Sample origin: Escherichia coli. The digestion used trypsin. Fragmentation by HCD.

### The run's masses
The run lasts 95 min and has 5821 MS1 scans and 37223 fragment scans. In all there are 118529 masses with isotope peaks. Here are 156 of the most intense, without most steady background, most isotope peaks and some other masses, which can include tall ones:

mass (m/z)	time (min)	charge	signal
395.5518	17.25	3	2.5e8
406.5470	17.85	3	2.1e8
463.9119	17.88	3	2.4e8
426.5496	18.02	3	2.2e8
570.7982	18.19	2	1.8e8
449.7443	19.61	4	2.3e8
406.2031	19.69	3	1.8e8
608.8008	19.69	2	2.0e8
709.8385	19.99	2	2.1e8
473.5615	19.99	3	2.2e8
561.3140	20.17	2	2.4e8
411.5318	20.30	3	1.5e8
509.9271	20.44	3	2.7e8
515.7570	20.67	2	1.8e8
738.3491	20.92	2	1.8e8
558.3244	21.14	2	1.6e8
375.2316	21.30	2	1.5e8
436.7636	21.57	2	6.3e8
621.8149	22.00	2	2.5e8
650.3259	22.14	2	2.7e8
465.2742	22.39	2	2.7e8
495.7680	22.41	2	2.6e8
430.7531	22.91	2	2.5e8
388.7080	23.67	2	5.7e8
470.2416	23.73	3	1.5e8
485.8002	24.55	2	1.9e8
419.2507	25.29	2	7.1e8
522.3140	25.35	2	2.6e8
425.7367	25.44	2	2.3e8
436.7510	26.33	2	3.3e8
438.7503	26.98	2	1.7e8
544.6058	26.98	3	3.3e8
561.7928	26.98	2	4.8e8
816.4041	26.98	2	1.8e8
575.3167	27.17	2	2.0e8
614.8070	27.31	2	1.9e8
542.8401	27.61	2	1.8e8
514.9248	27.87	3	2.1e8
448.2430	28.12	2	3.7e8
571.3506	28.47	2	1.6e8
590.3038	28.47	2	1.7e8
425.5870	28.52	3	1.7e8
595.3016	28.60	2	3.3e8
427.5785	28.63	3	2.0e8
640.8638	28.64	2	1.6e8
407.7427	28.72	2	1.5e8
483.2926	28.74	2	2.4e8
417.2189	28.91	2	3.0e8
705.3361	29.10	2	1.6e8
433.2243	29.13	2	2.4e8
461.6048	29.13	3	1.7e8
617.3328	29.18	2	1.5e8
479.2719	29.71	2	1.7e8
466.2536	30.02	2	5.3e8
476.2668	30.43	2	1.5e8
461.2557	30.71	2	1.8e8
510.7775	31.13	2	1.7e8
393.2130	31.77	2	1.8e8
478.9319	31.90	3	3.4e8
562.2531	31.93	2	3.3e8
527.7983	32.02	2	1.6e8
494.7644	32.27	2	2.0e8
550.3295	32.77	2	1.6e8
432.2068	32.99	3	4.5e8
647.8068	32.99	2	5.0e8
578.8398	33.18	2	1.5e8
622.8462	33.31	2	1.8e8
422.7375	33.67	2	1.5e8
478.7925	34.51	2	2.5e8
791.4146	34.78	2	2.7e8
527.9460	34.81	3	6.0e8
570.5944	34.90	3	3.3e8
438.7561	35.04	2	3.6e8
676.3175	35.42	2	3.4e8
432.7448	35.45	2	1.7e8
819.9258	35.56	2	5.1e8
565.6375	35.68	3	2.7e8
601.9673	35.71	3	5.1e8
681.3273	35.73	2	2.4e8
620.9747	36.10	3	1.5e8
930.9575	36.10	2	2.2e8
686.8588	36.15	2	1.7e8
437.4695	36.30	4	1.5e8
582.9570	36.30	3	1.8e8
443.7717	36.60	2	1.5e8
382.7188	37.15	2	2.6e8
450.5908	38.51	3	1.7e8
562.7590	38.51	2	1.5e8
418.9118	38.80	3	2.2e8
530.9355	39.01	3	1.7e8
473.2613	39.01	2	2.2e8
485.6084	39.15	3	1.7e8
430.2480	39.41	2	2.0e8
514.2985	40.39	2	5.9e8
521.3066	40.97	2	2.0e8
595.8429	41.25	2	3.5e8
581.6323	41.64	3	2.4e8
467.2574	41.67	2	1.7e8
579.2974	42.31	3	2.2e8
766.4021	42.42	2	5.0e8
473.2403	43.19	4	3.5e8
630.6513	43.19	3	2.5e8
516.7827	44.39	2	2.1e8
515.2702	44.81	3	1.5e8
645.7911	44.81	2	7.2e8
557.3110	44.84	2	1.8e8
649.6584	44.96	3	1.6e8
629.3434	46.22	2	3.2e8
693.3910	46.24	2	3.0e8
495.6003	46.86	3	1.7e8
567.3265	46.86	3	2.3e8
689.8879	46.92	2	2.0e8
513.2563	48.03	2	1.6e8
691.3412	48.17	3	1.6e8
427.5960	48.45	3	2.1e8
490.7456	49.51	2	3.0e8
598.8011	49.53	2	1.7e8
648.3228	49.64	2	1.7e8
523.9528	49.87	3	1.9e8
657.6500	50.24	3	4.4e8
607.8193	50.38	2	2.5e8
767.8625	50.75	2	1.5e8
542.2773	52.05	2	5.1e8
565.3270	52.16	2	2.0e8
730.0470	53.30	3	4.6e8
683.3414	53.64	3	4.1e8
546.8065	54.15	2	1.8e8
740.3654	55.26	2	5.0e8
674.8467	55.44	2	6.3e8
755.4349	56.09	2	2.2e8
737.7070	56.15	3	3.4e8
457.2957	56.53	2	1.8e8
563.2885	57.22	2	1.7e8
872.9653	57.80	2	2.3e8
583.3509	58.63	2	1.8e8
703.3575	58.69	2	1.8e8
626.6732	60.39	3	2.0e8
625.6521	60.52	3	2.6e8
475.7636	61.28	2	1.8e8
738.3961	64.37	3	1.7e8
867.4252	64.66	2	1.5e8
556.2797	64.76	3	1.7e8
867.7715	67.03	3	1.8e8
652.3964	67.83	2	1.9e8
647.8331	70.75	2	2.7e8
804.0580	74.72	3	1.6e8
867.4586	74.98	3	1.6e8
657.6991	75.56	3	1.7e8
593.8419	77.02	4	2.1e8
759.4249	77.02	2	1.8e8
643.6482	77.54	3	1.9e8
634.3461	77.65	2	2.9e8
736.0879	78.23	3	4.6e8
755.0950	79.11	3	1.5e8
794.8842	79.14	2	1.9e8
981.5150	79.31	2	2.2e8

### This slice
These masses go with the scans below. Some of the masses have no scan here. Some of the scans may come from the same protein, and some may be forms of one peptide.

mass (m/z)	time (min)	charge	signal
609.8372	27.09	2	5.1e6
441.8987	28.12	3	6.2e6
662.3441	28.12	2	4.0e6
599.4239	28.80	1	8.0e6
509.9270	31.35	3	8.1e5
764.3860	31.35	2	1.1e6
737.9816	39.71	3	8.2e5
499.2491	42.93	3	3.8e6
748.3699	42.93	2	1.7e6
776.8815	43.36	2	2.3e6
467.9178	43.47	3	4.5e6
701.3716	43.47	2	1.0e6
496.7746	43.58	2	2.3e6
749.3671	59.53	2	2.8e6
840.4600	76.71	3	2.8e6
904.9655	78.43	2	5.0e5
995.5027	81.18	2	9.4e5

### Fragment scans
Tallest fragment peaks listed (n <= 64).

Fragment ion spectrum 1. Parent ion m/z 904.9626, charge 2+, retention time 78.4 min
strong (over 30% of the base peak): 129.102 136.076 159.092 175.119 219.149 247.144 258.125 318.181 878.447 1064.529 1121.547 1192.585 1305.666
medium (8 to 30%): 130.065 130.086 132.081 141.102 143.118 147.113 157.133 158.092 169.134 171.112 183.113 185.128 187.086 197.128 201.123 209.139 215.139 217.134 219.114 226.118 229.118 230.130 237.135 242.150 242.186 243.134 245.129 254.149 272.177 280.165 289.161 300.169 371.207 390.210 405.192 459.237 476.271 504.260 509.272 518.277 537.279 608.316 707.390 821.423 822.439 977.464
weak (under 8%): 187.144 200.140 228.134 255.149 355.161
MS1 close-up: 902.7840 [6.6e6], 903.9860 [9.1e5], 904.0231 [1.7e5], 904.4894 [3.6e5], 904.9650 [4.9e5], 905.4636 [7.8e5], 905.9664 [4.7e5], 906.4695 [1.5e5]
Fragment assignments: VA-CO internal (143.118); LA-CO internal (157.133); y1-NH3+ (158.092); immonium W (159.092); VA internal (171.112); y1+ (175.119); LA internal (185.128); FA internal (219.114); a2+ (219.149); AW-CO internal (230.130); LAG internal (242.150); b2+ (247.144); AW internal (258.125); y3+ (289.161); b3-H2O+ (300.169); b3+ (318.181); AWL internal (371.207); y4+ (390.210); FAW internal (405.192); b4+ (504.260); FAWL internal (518.277); y5+ (537.279); y6+ (608.316); y7+ (707.390); y8+ (821.423); y9+ (878.447); y10+ (1064.529); y11+ (1121.547); y12+ (1192.585); y13+ (1305.666)
Suggested sequence: VFAWLAGWGNVAFTGGR
P(correct): 99%

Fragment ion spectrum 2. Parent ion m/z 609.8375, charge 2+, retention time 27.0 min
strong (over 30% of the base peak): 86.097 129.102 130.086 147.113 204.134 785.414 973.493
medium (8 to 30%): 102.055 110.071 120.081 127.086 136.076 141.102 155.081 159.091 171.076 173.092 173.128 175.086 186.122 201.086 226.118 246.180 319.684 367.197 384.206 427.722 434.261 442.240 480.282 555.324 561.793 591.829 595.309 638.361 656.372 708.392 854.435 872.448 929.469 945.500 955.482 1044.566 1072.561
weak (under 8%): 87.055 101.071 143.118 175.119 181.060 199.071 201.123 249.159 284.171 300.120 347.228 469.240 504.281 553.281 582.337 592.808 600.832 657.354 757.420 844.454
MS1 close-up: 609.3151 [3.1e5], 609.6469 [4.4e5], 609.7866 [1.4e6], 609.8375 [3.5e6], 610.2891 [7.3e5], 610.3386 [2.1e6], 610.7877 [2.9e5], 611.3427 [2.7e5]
Fragment assignments: immonium L/I (86.097); immonium E (102.055); y1-H2O+ (129.102); y1-NH3+ (130.086); y1+ (147.113); TV-CO internal (173.128); TV internal (201.123); y2+ (246.180); b5-H2O++ (319.684); y3+ (347.228); b6-H2O++ (384.206); b7-H2O++ (427.722); y4+ (434.261); b3+ (442.240); b4+ (555.324); precursor-H2O++ (600.832); b5-H2O+ (638.361); b5+ (656.372); a6+ (757.420); b6+ (785.414); a7+ (844.454); b7-H2O+ (854.435); b7+ (872.448); a8+ (945.500); b8-H2O+ (955.482); b8+ (973.493); a9+ (1044.566); b9+ (1072.561)
Suggested sequence: [Carbamidomethyl]-RLDITESTVK
P(correct): 55%
Could also be: RLD[Carbamidomethyl]ITESTVK, probability 10%

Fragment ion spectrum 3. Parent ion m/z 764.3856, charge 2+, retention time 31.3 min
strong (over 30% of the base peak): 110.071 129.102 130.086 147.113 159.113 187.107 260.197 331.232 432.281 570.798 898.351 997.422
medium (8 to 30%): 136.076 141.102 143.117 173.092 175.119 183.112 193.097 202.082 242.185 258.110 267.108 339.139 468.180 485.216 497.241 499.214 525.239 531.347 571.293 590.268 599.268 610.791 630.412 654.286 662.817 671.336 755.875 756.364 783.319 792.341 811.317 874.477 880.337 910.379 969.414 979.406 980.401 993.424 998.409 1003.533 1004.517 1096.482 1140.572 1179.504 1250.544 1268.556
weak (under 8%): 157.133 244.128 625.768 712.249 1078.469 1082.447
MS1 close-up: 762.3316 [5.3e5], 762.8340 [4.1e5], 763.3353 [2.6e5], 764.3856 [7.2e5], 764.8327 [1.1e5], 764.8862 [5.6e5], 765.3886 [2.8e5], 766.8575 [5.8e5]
Fragment assignments: immonium H (110.071); y1-H2O+ (129.102); y1-NH3+ (130.086); y1+ (147.113); a2+ (159.113); TA internal (173.092); b2+ (187.107); SN internal (202.082); y2-H2O+ (242.185); y2+ (260.197); HE internal (267.108); y3+ (331.232); SNH internal (339.139); y4+ (432.281); SNHE internal (468.180); b9++ (499.214); b5+ (525.239); y5+ (531.347); y10++ (570.798); b11-H2O++ (590.268); b11++ (599.268); y6+ (630.412); b6+ (654.286); y12-NH3++ (662.817); y12++ (671.336); precursor-NH3++ (755.875); b7+ (783.319); y8+ (874.477); b8-H2O+ (880.337); b8+ (898.351); b9-H2O+ (979.406); b9-NH3+ (980.401); b9+ (997.422); y9+ (1003.533); b10-H2O+ (1078.469); b10+ (1096.482); y10+ (1140.572); b11-H2O+ (1179.504); b12-H2O+ (1250.544); b12+ (1268.556)
Suggested sequence: SVSNHEEDVVTALK
P(correct): 99%

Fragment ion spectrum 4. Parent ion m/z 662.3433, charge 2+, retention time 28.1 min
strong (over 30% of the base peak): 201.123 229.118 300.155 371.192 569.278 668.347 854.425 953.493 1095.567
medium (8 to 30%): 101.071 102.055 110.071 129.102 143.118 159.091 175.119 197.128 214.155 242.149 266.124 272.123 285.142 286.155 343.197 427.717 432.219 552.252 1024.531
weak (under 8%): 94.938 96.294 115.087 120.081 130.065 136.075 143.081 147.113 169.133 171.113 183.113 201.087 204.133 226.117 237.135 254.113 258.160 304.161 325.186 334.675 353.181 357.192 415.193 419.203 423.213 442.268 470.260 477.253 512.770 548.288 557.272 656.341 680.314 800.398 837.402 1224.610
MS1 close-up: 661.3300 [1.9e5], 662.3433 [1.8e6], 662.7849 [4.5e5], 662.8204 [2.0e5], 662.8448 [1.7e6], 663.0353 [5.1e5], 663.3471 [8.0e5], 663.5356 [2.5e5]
Fragment assignments: immonium Q (101.071); immonium E (102.055); immonium H (110.071); AA-CO internal (115.087); AA internal (143.081); AV-CO internal (143.118); immonium W (159.091); AV internal (171.113); y1+ (175.119); EA internal (201.087); a2+ (201.123); b2+ (229.118); VH internal (237.135); AAV internal (242.149); EAA-H2O internal (254.113); VW-CO internal (258.160); HQ internal (266.124); EAA internal (272.123); VW internal (286.155); b3+ (300.155); y2+ (304.161); y5++ (334.675); a4+ (343.197); b4-H2O+ (353.181); AVW internal (357.192); b4+ (371.192); y3-NH3+ (415.193); y6-NH3++ (419.203); WVH internal (423.213); y6++ (427.717); y3+ (432.219); a5+ (442.268); b5+ (470.260); y7++ (477.253); y8++ (512.770); y9++ (548.288); y4-NH3+ (552.252); y4+ (569.278); b6+ (656.341); y5+ (668.347); y6-NH3+ (837.402); y6+ (854.425); y7+ (953.493); y8+ (1024.531); y9+ (1095.567); y10+ (1224.610)
Suggested sequence: VEAAVWVHQER
P(correct): 99%

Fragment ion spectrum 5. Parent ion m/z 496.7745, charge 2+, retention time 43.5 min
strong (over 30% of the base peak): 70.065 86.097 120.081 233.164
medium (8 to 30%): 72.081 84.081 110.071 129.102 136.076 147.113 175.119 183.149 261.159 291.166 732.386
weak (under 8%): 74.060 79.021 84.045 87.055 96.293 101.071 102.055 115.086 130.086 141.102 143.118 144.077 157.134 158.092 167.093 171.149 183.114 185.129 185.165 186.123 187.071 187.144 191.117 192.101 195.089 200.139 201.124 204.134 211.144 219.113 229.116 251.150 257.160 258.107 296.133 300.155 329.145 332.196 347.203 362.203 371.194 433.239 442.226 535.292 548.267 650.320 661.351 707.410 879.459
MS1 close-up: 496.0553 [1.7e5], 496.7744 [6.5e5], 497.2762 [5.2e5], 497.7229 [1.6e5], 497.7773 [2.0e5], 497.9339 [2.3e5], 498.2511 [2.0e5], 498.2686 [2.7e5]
Fragment assignments: immonium K-NH3 (84.081); immonium L/I (86.097); immonium F (120.081); y1-H2O+ (129.102); y1-NH3+ (130.086); y1+ (147.113); AL-CO internal (157.134); AL internal (185.129); y2-H2O+ (186.123); DA internal (187.071); FA-CO internal (191.117); LD-CO internal (201.124); y2+ (204.134); FA internal (219.113); LD internal (229.116); a2+ (233.164); DAA internal (258.107); b2+ (261.159); y3+ (291.166); ALD internal (300.155); b3+ (332.196); y4+ (362.203); ALDA internal (371.194); y5+ (433.239); y6+ (548.267); y7+ (661.351); y8+ (732.386); y9+ (879.459)
Suggested sequence: LFALDAASGK
P(correct): 99%

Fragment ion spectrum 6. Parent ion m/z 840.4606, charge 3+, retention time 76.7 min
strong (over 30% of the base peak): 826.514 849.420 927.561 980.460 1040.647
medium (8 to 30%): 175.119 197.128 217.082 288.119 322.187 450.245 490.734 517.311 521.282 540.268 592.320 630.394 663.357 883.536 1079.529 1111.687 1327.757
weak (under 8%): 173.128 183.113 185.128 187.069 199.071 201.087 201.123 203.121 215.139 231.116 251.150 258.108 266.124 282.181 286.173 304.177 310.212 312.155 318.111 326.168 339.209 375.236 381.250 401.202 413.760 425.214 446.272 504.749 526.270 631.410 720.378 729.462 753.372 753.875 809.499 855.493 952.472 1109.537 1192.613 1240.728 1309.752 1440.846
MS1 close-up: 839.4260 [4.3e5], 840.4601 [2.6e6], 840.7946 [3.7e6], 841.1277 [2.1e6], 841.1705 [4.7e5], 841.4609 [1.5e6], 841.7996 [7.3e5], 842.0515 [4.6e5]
Fragment assignments: LS-CO internal (173.128); y1+ (175.119); LS-H2O internal (183.113); b2+ (185.128); PV internal (197.128); SE-H2O internal (199.071); EA internal (201.087); LS internal (201.123); MV-CO internal (203.121); LT internal (215.139); SE internal (217.082); MV internal (231.116); LH internal (251.150); AGE internal (258.108); HQ internal (266.124); ALT internal (286.173); SEA internal (288.119); b3-H2O+ (304.177); PVL internal (310.212); GEM internal (318.111); b3+ (322.187); y3+ (375.236); PVLA internal (381.250); LSEA internal (401.202); y8++ (413.760); b9++ (425.214); y4+ (446.272); b4+ (450.245); b10++ (490.734); y5+ (517.311); b5+ (521.282); b11++ (540.268); b6+ (592.320); y6+ (630.394); b7+ (663.357); b8+ (720.378); y7+ (729.462); y8+ (826.514); b9+ (849.420); y9+ (927.561); a10+ (952.472); b10+ (980.460); y10+ (1040.647); b11+ (1079.529); y11+ (1111.687); b12+ (1192.613); y12+ (1240.728); y13-H2O+ (1309.752); y13+ (1327.757); y14+ (1440.846)
Suggested sequence: ALHQAAAGEMVLSEALTPVLAASLR
P(correct): 99%

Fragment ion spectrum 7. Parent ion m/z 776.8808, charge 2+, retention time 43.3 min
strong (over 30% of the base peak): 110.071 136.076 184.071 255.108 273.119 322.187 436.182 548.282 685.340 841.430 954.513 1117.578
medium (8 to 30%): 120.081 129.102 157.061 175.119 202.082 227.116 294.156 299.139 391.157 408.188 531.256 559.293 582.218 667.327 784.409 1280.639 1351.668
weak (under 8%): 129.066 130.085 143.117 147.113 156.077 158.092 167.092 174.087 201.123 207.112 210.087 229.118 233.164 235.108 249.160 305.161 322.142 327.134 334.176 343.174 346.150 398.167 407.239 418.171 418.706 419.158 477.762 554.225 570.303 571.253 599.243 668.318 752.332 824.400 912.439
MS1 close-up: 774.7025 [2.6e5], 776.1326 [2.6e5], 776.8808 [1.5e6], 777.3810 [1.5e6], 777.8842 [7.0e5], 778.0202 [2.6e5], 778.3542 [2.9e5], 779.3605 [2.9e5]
Fragment assignments: immonium H (110.071); immonium F (120.081); immonium Y (136.076); y1-NH3+ (158.092); a2+ (174.087); y1+ (175.119); b2-H2O+ (184.071); b2+ (202.082); AY-CO internal (207.112); AY internal (235.108); b3-H2O+ (255.108); b3+ (273.119); GVH internal (294.156); YY-CO internal (299.139); y2-NH3+ (305.161); SAY internal (322.142); y2+ (322.187); YY internal (327.134); YLG internal (334.176); AYY internal (398.167); LGVH internal (407.239); a4+ (408.188); b4-H2O+ (418.171); b4+ (436.182); y8++ (477.762); y4-NH3+ (531.256); y4+ (548.282); y9++ (559.293); a5+ (571.253); b5+ (599.243); y5-H2O+ (667.327); y5-NH3+ (668.318); y5+ (685.340); y6+ (784.409); y7-NH3+ (824.400); y7+ (841.430); y8+ (954.513); y9+ (1117.578); y10+ (1280.639); y11+ (1351.668)
Suggested sequence: [Carbamidomethyl]-GSAYYLGVHPEFR
P(correct): 70%

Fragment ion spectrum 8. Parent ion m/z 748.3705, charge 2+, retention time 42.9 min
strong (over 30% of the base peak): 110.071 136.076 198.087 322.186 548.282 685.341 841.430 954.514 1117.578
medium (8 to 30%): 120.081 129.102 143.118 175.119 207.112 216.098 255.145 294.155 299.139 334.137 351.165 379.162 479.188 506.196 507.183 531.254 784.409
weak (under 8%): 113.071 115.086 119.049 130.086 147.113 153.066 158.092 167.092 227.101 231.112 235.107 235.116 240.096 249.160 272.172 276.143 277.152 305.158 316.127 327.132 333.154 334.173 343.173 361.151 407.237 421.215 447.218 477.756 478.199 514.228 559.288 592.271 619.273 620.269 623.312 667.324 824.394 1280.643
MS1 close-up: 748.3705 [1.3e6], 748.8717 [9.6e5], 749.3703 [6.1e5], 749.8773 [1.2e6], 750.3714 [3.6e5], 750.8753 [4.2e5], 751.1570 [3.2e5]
Fragment assignments: immonium H (110.071); immonium F (120.081); immonium Y (136.076); y1-NH3+ (158.092); y1+ (175.119); b3-H2O+ (198.087); AY-CO internal (207.112); b3+ (216.098); PE internal (227.101); AY internal (235.107); YL-CO internal (249.160); YL internal (277.152); GVH internal (294.155); YY-CO internal (299.139); y2-NH3+ (305.158); y2+ (322.186); YY internal (327.132); YLG internal (334.173); a4+ (351.165); b4-H2O+ (361.151); b4+ (379.162); LGVH internal (407.237); y7++ (421.215); y8++ (477.756); y4-NH3+ (531.254); y4+ (548.282); y9++ (559.288); y5-H2O+ (667.324); y5+ (685.341); y6+ (784.409); y7+ (841.430); y8+ (954.514); y9+ (1117.578); y10+ (1280.643)
Suggested sequence: GSAYYLGVHPEFR
P(correct): 99%

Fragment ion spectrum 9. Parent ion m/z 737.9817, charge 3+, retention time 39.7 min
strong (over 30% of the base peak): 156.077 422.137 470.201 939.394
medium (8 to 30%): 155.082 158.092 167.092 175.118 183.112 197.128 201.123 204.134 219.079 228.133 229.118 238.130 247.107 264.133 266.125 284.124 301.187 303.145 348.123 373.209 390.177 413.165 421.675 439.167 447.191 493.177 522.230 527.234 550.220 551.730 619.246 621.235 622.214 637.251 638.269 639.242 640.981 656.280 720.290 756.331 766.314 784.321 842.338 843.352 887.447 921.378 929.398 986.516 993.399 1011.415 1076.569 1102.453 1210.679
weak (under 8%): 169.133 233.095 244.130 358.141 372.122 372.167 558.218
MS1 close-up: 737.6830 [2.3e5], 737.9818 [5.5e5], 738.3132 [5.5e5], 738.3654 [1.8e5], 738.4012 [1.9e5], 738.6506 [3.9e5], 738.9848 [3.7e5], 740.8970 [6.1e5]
Fragment assignments: PG internal (155.082); y1+ (156.077); EV-CO internal (201.123); M[Oxidation]A internal (219.079); EV internal (229.118); SGV internal (244.130); a2+ (264.133); PGE internal (284.124); y2+ (303.145); M[Oxidation]AE internal (348.123); y3-H2O+ (372.167); y3+ (390.177); PGEE internal (413.165); y7++ (421.675); b3-NH3+ (422.137); b3+ (439.167); M[Oxidation]AEV internal (447.191); y8++ (470.201); b4-NH3+ (493.177); y4+ (527.234); y9++ (551.730); b5-H2O+ (621.235); b5-NH3+ (622.214); y5-H2O+ (638.269); b5+ (639.242); y5+ (656.280); b6-H2O+ (720.290); y7+ (842.338); y8-H2O+ (921.378); y8+ (939.394); b9-H2O+ (993.399); b9+ (1011.415); y9+ (1102.453)
Suggested sequence: QYM[Oxidation]AEVESGVYPGEEHSFH
P(correct): 99%

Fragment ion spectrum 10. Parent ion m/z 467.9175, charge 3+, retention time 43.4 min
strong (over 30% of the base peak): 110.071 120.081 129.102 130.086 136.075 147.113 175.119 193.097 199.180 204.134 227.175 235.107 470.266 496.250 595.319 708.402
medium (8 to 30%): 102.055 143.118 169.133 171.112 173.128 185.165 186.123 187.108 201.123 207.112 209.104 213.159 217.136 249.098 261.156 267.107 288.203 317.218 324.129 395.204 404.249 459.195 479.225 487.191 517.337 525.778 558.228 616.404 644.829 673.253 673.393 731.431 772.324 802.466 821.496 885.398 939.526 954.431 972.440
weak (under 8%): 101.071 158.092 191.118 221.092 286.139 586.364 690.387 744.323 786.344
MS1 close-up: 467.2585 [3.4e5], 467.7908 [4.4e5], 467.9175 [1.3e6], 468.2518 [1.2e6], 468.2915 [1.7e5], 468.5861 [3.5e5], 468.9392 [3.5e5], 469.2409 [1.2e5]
Fragment assignments: immonium E (102.055); immonium H (110.071); y1-H2O+ (129.102); y1-NH3+ (130.086); immonium Y (136.075); a2+ (143.118); y1+ (147.113); b2+ (171.112); y2-H2O+ (186.123); y2-NH3+ (187.108); y2+ (204.134); ADV internal (286.139); y3+ (317.218); HAD internal (324.129); y4+ (404.249); y9++ (470.266); GYEH internal (487.191); y5+ (517.337); y10-H2O++ (525.778); y6+ (616.404); y12++ (644.829); y7+ (731.431); b7+ (786.344); y8+ (802.466); y9+ (939.526)
Suggested sequence: LGYEHADVLSLGK
P(correct): 99%

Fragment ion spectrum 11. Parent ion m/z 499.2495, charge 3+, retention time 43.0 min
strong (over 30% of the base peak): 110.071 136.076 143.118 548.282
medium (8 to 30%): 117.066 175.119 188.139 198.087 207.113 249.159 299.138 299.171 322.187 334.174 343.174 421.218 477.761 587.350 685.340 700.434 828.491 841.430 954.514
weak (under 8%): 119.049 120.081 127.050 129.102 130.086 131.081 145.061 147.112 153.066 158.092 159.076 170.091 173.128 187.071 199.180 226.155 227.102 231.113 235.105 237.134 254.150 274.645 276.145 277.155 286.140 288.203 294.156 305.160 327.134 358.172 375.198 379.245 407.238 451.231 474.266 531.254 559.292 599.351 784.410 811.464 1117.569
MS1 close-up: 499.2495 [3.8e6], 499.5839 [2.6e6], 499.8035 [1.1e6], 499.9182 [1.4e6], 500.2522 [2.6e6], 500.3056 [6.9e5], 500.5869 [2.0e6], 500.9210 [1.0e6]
Same neutral mass as scan 8, in a different charge state and at about the same time. The peaks in common include that scan's y5+, y6+, y7+, y7++, y8+, y8++, y9+ and y9++.
Fragment assignments: immonium H (110.071); a2+ (117.066); immonium F (120.081); b2-H2O+ (127.050); SA-CO internal (131.081); immonium Y (136.076); b2+ (145.061); y1-NH3+ (158.092); SA internal (159.076); y1+ (175.119); b3-H2O+ (198.087); AY-CO internal (207.113); PE internal (227.102); AY internal (235.105); VH internal (237.134); YL-CO internal (249.159); y4++ (274.645); YL internal (277.155); GVH internal (294.156); YY-CO internal (299.138); y2-NH3+ (305.160); y2+ (322.187); YY internal (327.134); YLG internal (334.174); y5++ (343.174); LGVH internal (407.238); y7++ (421.218); y3+ (451.231); y8++ (477.761); y4-NH3+ (531.254); y4+ (548.282); y9++ (559.292); y5+ (685.340); y6+ (784.410); y7+ (841.430); y8+ (954.514); y9+ (1117.569)
Suggested sequence: GSAYYLGVHPEFR
P(correct): 99%

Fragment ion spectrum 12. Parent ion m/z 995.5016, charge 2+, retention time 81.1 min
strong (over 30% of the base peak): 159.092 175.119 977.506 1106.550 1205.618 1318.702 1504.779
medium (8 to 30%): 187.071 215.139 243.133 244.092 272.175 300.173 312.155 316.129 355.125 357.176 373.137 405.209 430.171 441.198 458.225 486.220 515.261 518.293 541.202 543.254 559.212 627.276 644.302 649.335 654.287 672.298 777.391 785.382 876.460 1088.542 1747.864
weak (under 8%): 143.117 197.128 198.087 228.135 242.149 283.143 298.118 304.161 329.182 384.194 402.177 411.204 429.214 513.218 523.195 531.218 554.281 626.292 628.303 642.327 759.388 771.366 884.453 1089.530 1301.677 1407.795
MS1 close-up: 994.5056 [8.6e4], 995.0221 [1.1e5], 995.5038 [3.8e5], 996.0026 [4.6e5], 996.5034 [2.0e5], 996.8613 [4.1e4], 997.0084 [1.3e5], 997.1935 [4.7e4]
Fragment assignments: immonium W (159.092); y1+ (175.119); EG internal (187.071); a2+ (215.139); VQ internal (228.135); b2+ (243.133); EGG internal (244.092); WL-CO internal (272.175); EW-H2O internal (298.118); WL internal (300.173); y2+ (304.161); EW internal (316.129); a4+ (329.182); b4+ (357.176); EGGE internal (373.137); y3+ (405.209); EWL-H2O internal (411.204); EWL internal (429.214); GGEW internal (430.171); a5+ (458.225); b5+ (486.220); y4+ (518.293); a6+ (644.302); y5+ (649.335); b6-H2O+ (654.287); b6+ (672.298); y6-H2O+ (759.388); y6+ (777.391); b7+ (785.382); y7+ (876.460); b8+ (884.453); y8+ (977.506); y9-H2O+ (1088.542); y9-NH3+ (1089.530); y9+ (1106.550); y10+ (1205.618); y11-NH3+ (1301.677); y11+ (1318.702); y12+ (1504.779); y15+ (1747.864)
Suggested sequence: IEGGEWLVETVQMLTER
P(correct): 99%

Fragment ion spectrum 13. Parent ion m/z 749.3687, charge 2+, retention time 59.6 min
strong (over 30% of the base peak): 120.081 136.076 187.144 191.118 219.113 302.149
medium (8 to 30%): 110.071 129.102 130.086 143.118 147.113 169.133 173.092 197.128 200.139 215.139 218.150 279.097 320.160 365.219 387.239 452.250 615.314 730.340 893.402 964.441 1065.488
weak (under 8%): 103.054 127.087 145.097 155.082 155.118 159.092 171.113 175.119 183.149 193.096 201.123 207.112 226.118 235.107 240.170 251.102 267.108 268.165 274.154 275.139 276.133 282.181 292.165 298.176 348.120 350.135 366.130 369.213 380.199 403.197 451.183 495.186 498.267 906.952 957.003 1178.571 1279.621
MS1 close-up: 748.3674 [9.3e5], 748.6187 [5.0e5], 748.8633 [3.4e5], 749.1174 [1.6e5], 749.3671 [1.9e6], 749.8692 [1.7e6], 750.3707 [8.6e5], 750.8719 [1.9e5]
Fragment assignments: immonium F (120.081); y1-H2O+ (129.102); y1-NH3+ (130.086); immonium Y (136.076); AT-CO internal (145.097); y1+ (147.113); AT-H2O internal (155.082); AT internal (173.092); TI-CO internal (187.144); a2+ (191.118); TI-H2O internal (197.128); y2-H2O+ (200.139); y2-NH3+ (201.123); AY-CO internal (207.112); TI internal (215.139); y2+ (218.150); b2+ (219.113); AY internal (235.107); YS internal (251.102); YD internal (279.097); a3+ (292.165); b3-H2O+ (302.149); b3+ (320.160); DYS-H2O internal (348.120); AYD internal (350.135); y3+ (365.219); DYS internal (366.130); TAYD internal (451.183); y4+ (452.250); y5+ (615.314); y6+ (730.340); y7+ (893.402); y8+ (964.441); y9+ (1065.488); y10+ (1178.571); y11+ (1279.621)
Suggested sequence: FATITAYDYSFAK
P(correct): 99%

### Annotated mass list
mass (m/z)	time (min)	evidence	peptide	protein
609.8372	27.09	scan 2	[Carbamidomethyl]-RLDITESTVK (uncertain)	narL, if the peptide is right
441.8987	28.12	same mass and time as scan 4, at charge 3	VEAAVWVHQER	narL
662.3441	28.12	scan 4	VEAAVWVHQER	narL
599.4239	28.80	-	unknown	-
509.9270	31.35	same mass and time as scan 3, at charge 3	SVSNHEEDVVTALK	narL
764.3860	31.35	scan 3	SVSNHEEDVVTALK	narL
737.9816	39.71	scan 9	QYM[Oxidation]AEVESGVYPGEEHSFH	panB
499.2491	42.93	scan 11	GSAYYLGVHPEFR	ypeA
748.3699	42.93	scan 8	GSAYYLGVHPEFR	ypeA
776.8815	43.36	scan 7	[Carbamidomethyl]-GSAYYLGVHPEFR (uncertain)	ypeA, if the peptide is right
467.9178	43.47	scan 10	LGYEHADVLSLGK	ypeA
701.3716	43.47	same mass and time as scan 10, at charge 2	LGYEHADVLSLGK	ypeA
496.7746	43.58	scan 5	LFALDAASGK	gcd
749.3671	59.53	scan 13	FATITAYDYSFAK	panB
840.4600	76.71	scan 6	ALHQAAAGEMVLSEALTPVLAASLR	narL
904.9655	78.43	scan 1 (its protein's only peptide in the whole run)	VFAWLAGWGNVAFTGGR	glpF (rests on one peptide)
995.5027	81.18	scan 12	IEGGEWLVETVQMLTER	panB

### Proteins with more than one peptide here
- Scans 3, 4 and 6: 3 peptides of Nitrate/nitrite response regulator protein NarL (narL, P0AF30). These scans cover residues 87-100, 119-143 and 204-214 of its 216 residues. Scan 2 may belong here too.
- Scans 8, 10 and 11: 2 peptides of Acetyltransferase YpeA (ypeA, P63421). These scans cover residues 67-79 and 121-133 of its 141 residues. Scan 7 may belong here too.
- Scans 9, 12 and 13: 3 peptides of 3-methyl-2-oxobutanoate hydroxymethyltransferase (panB, P31057). These scans cover residues 19-31, 113-129 and 246-264 of its 264 residues.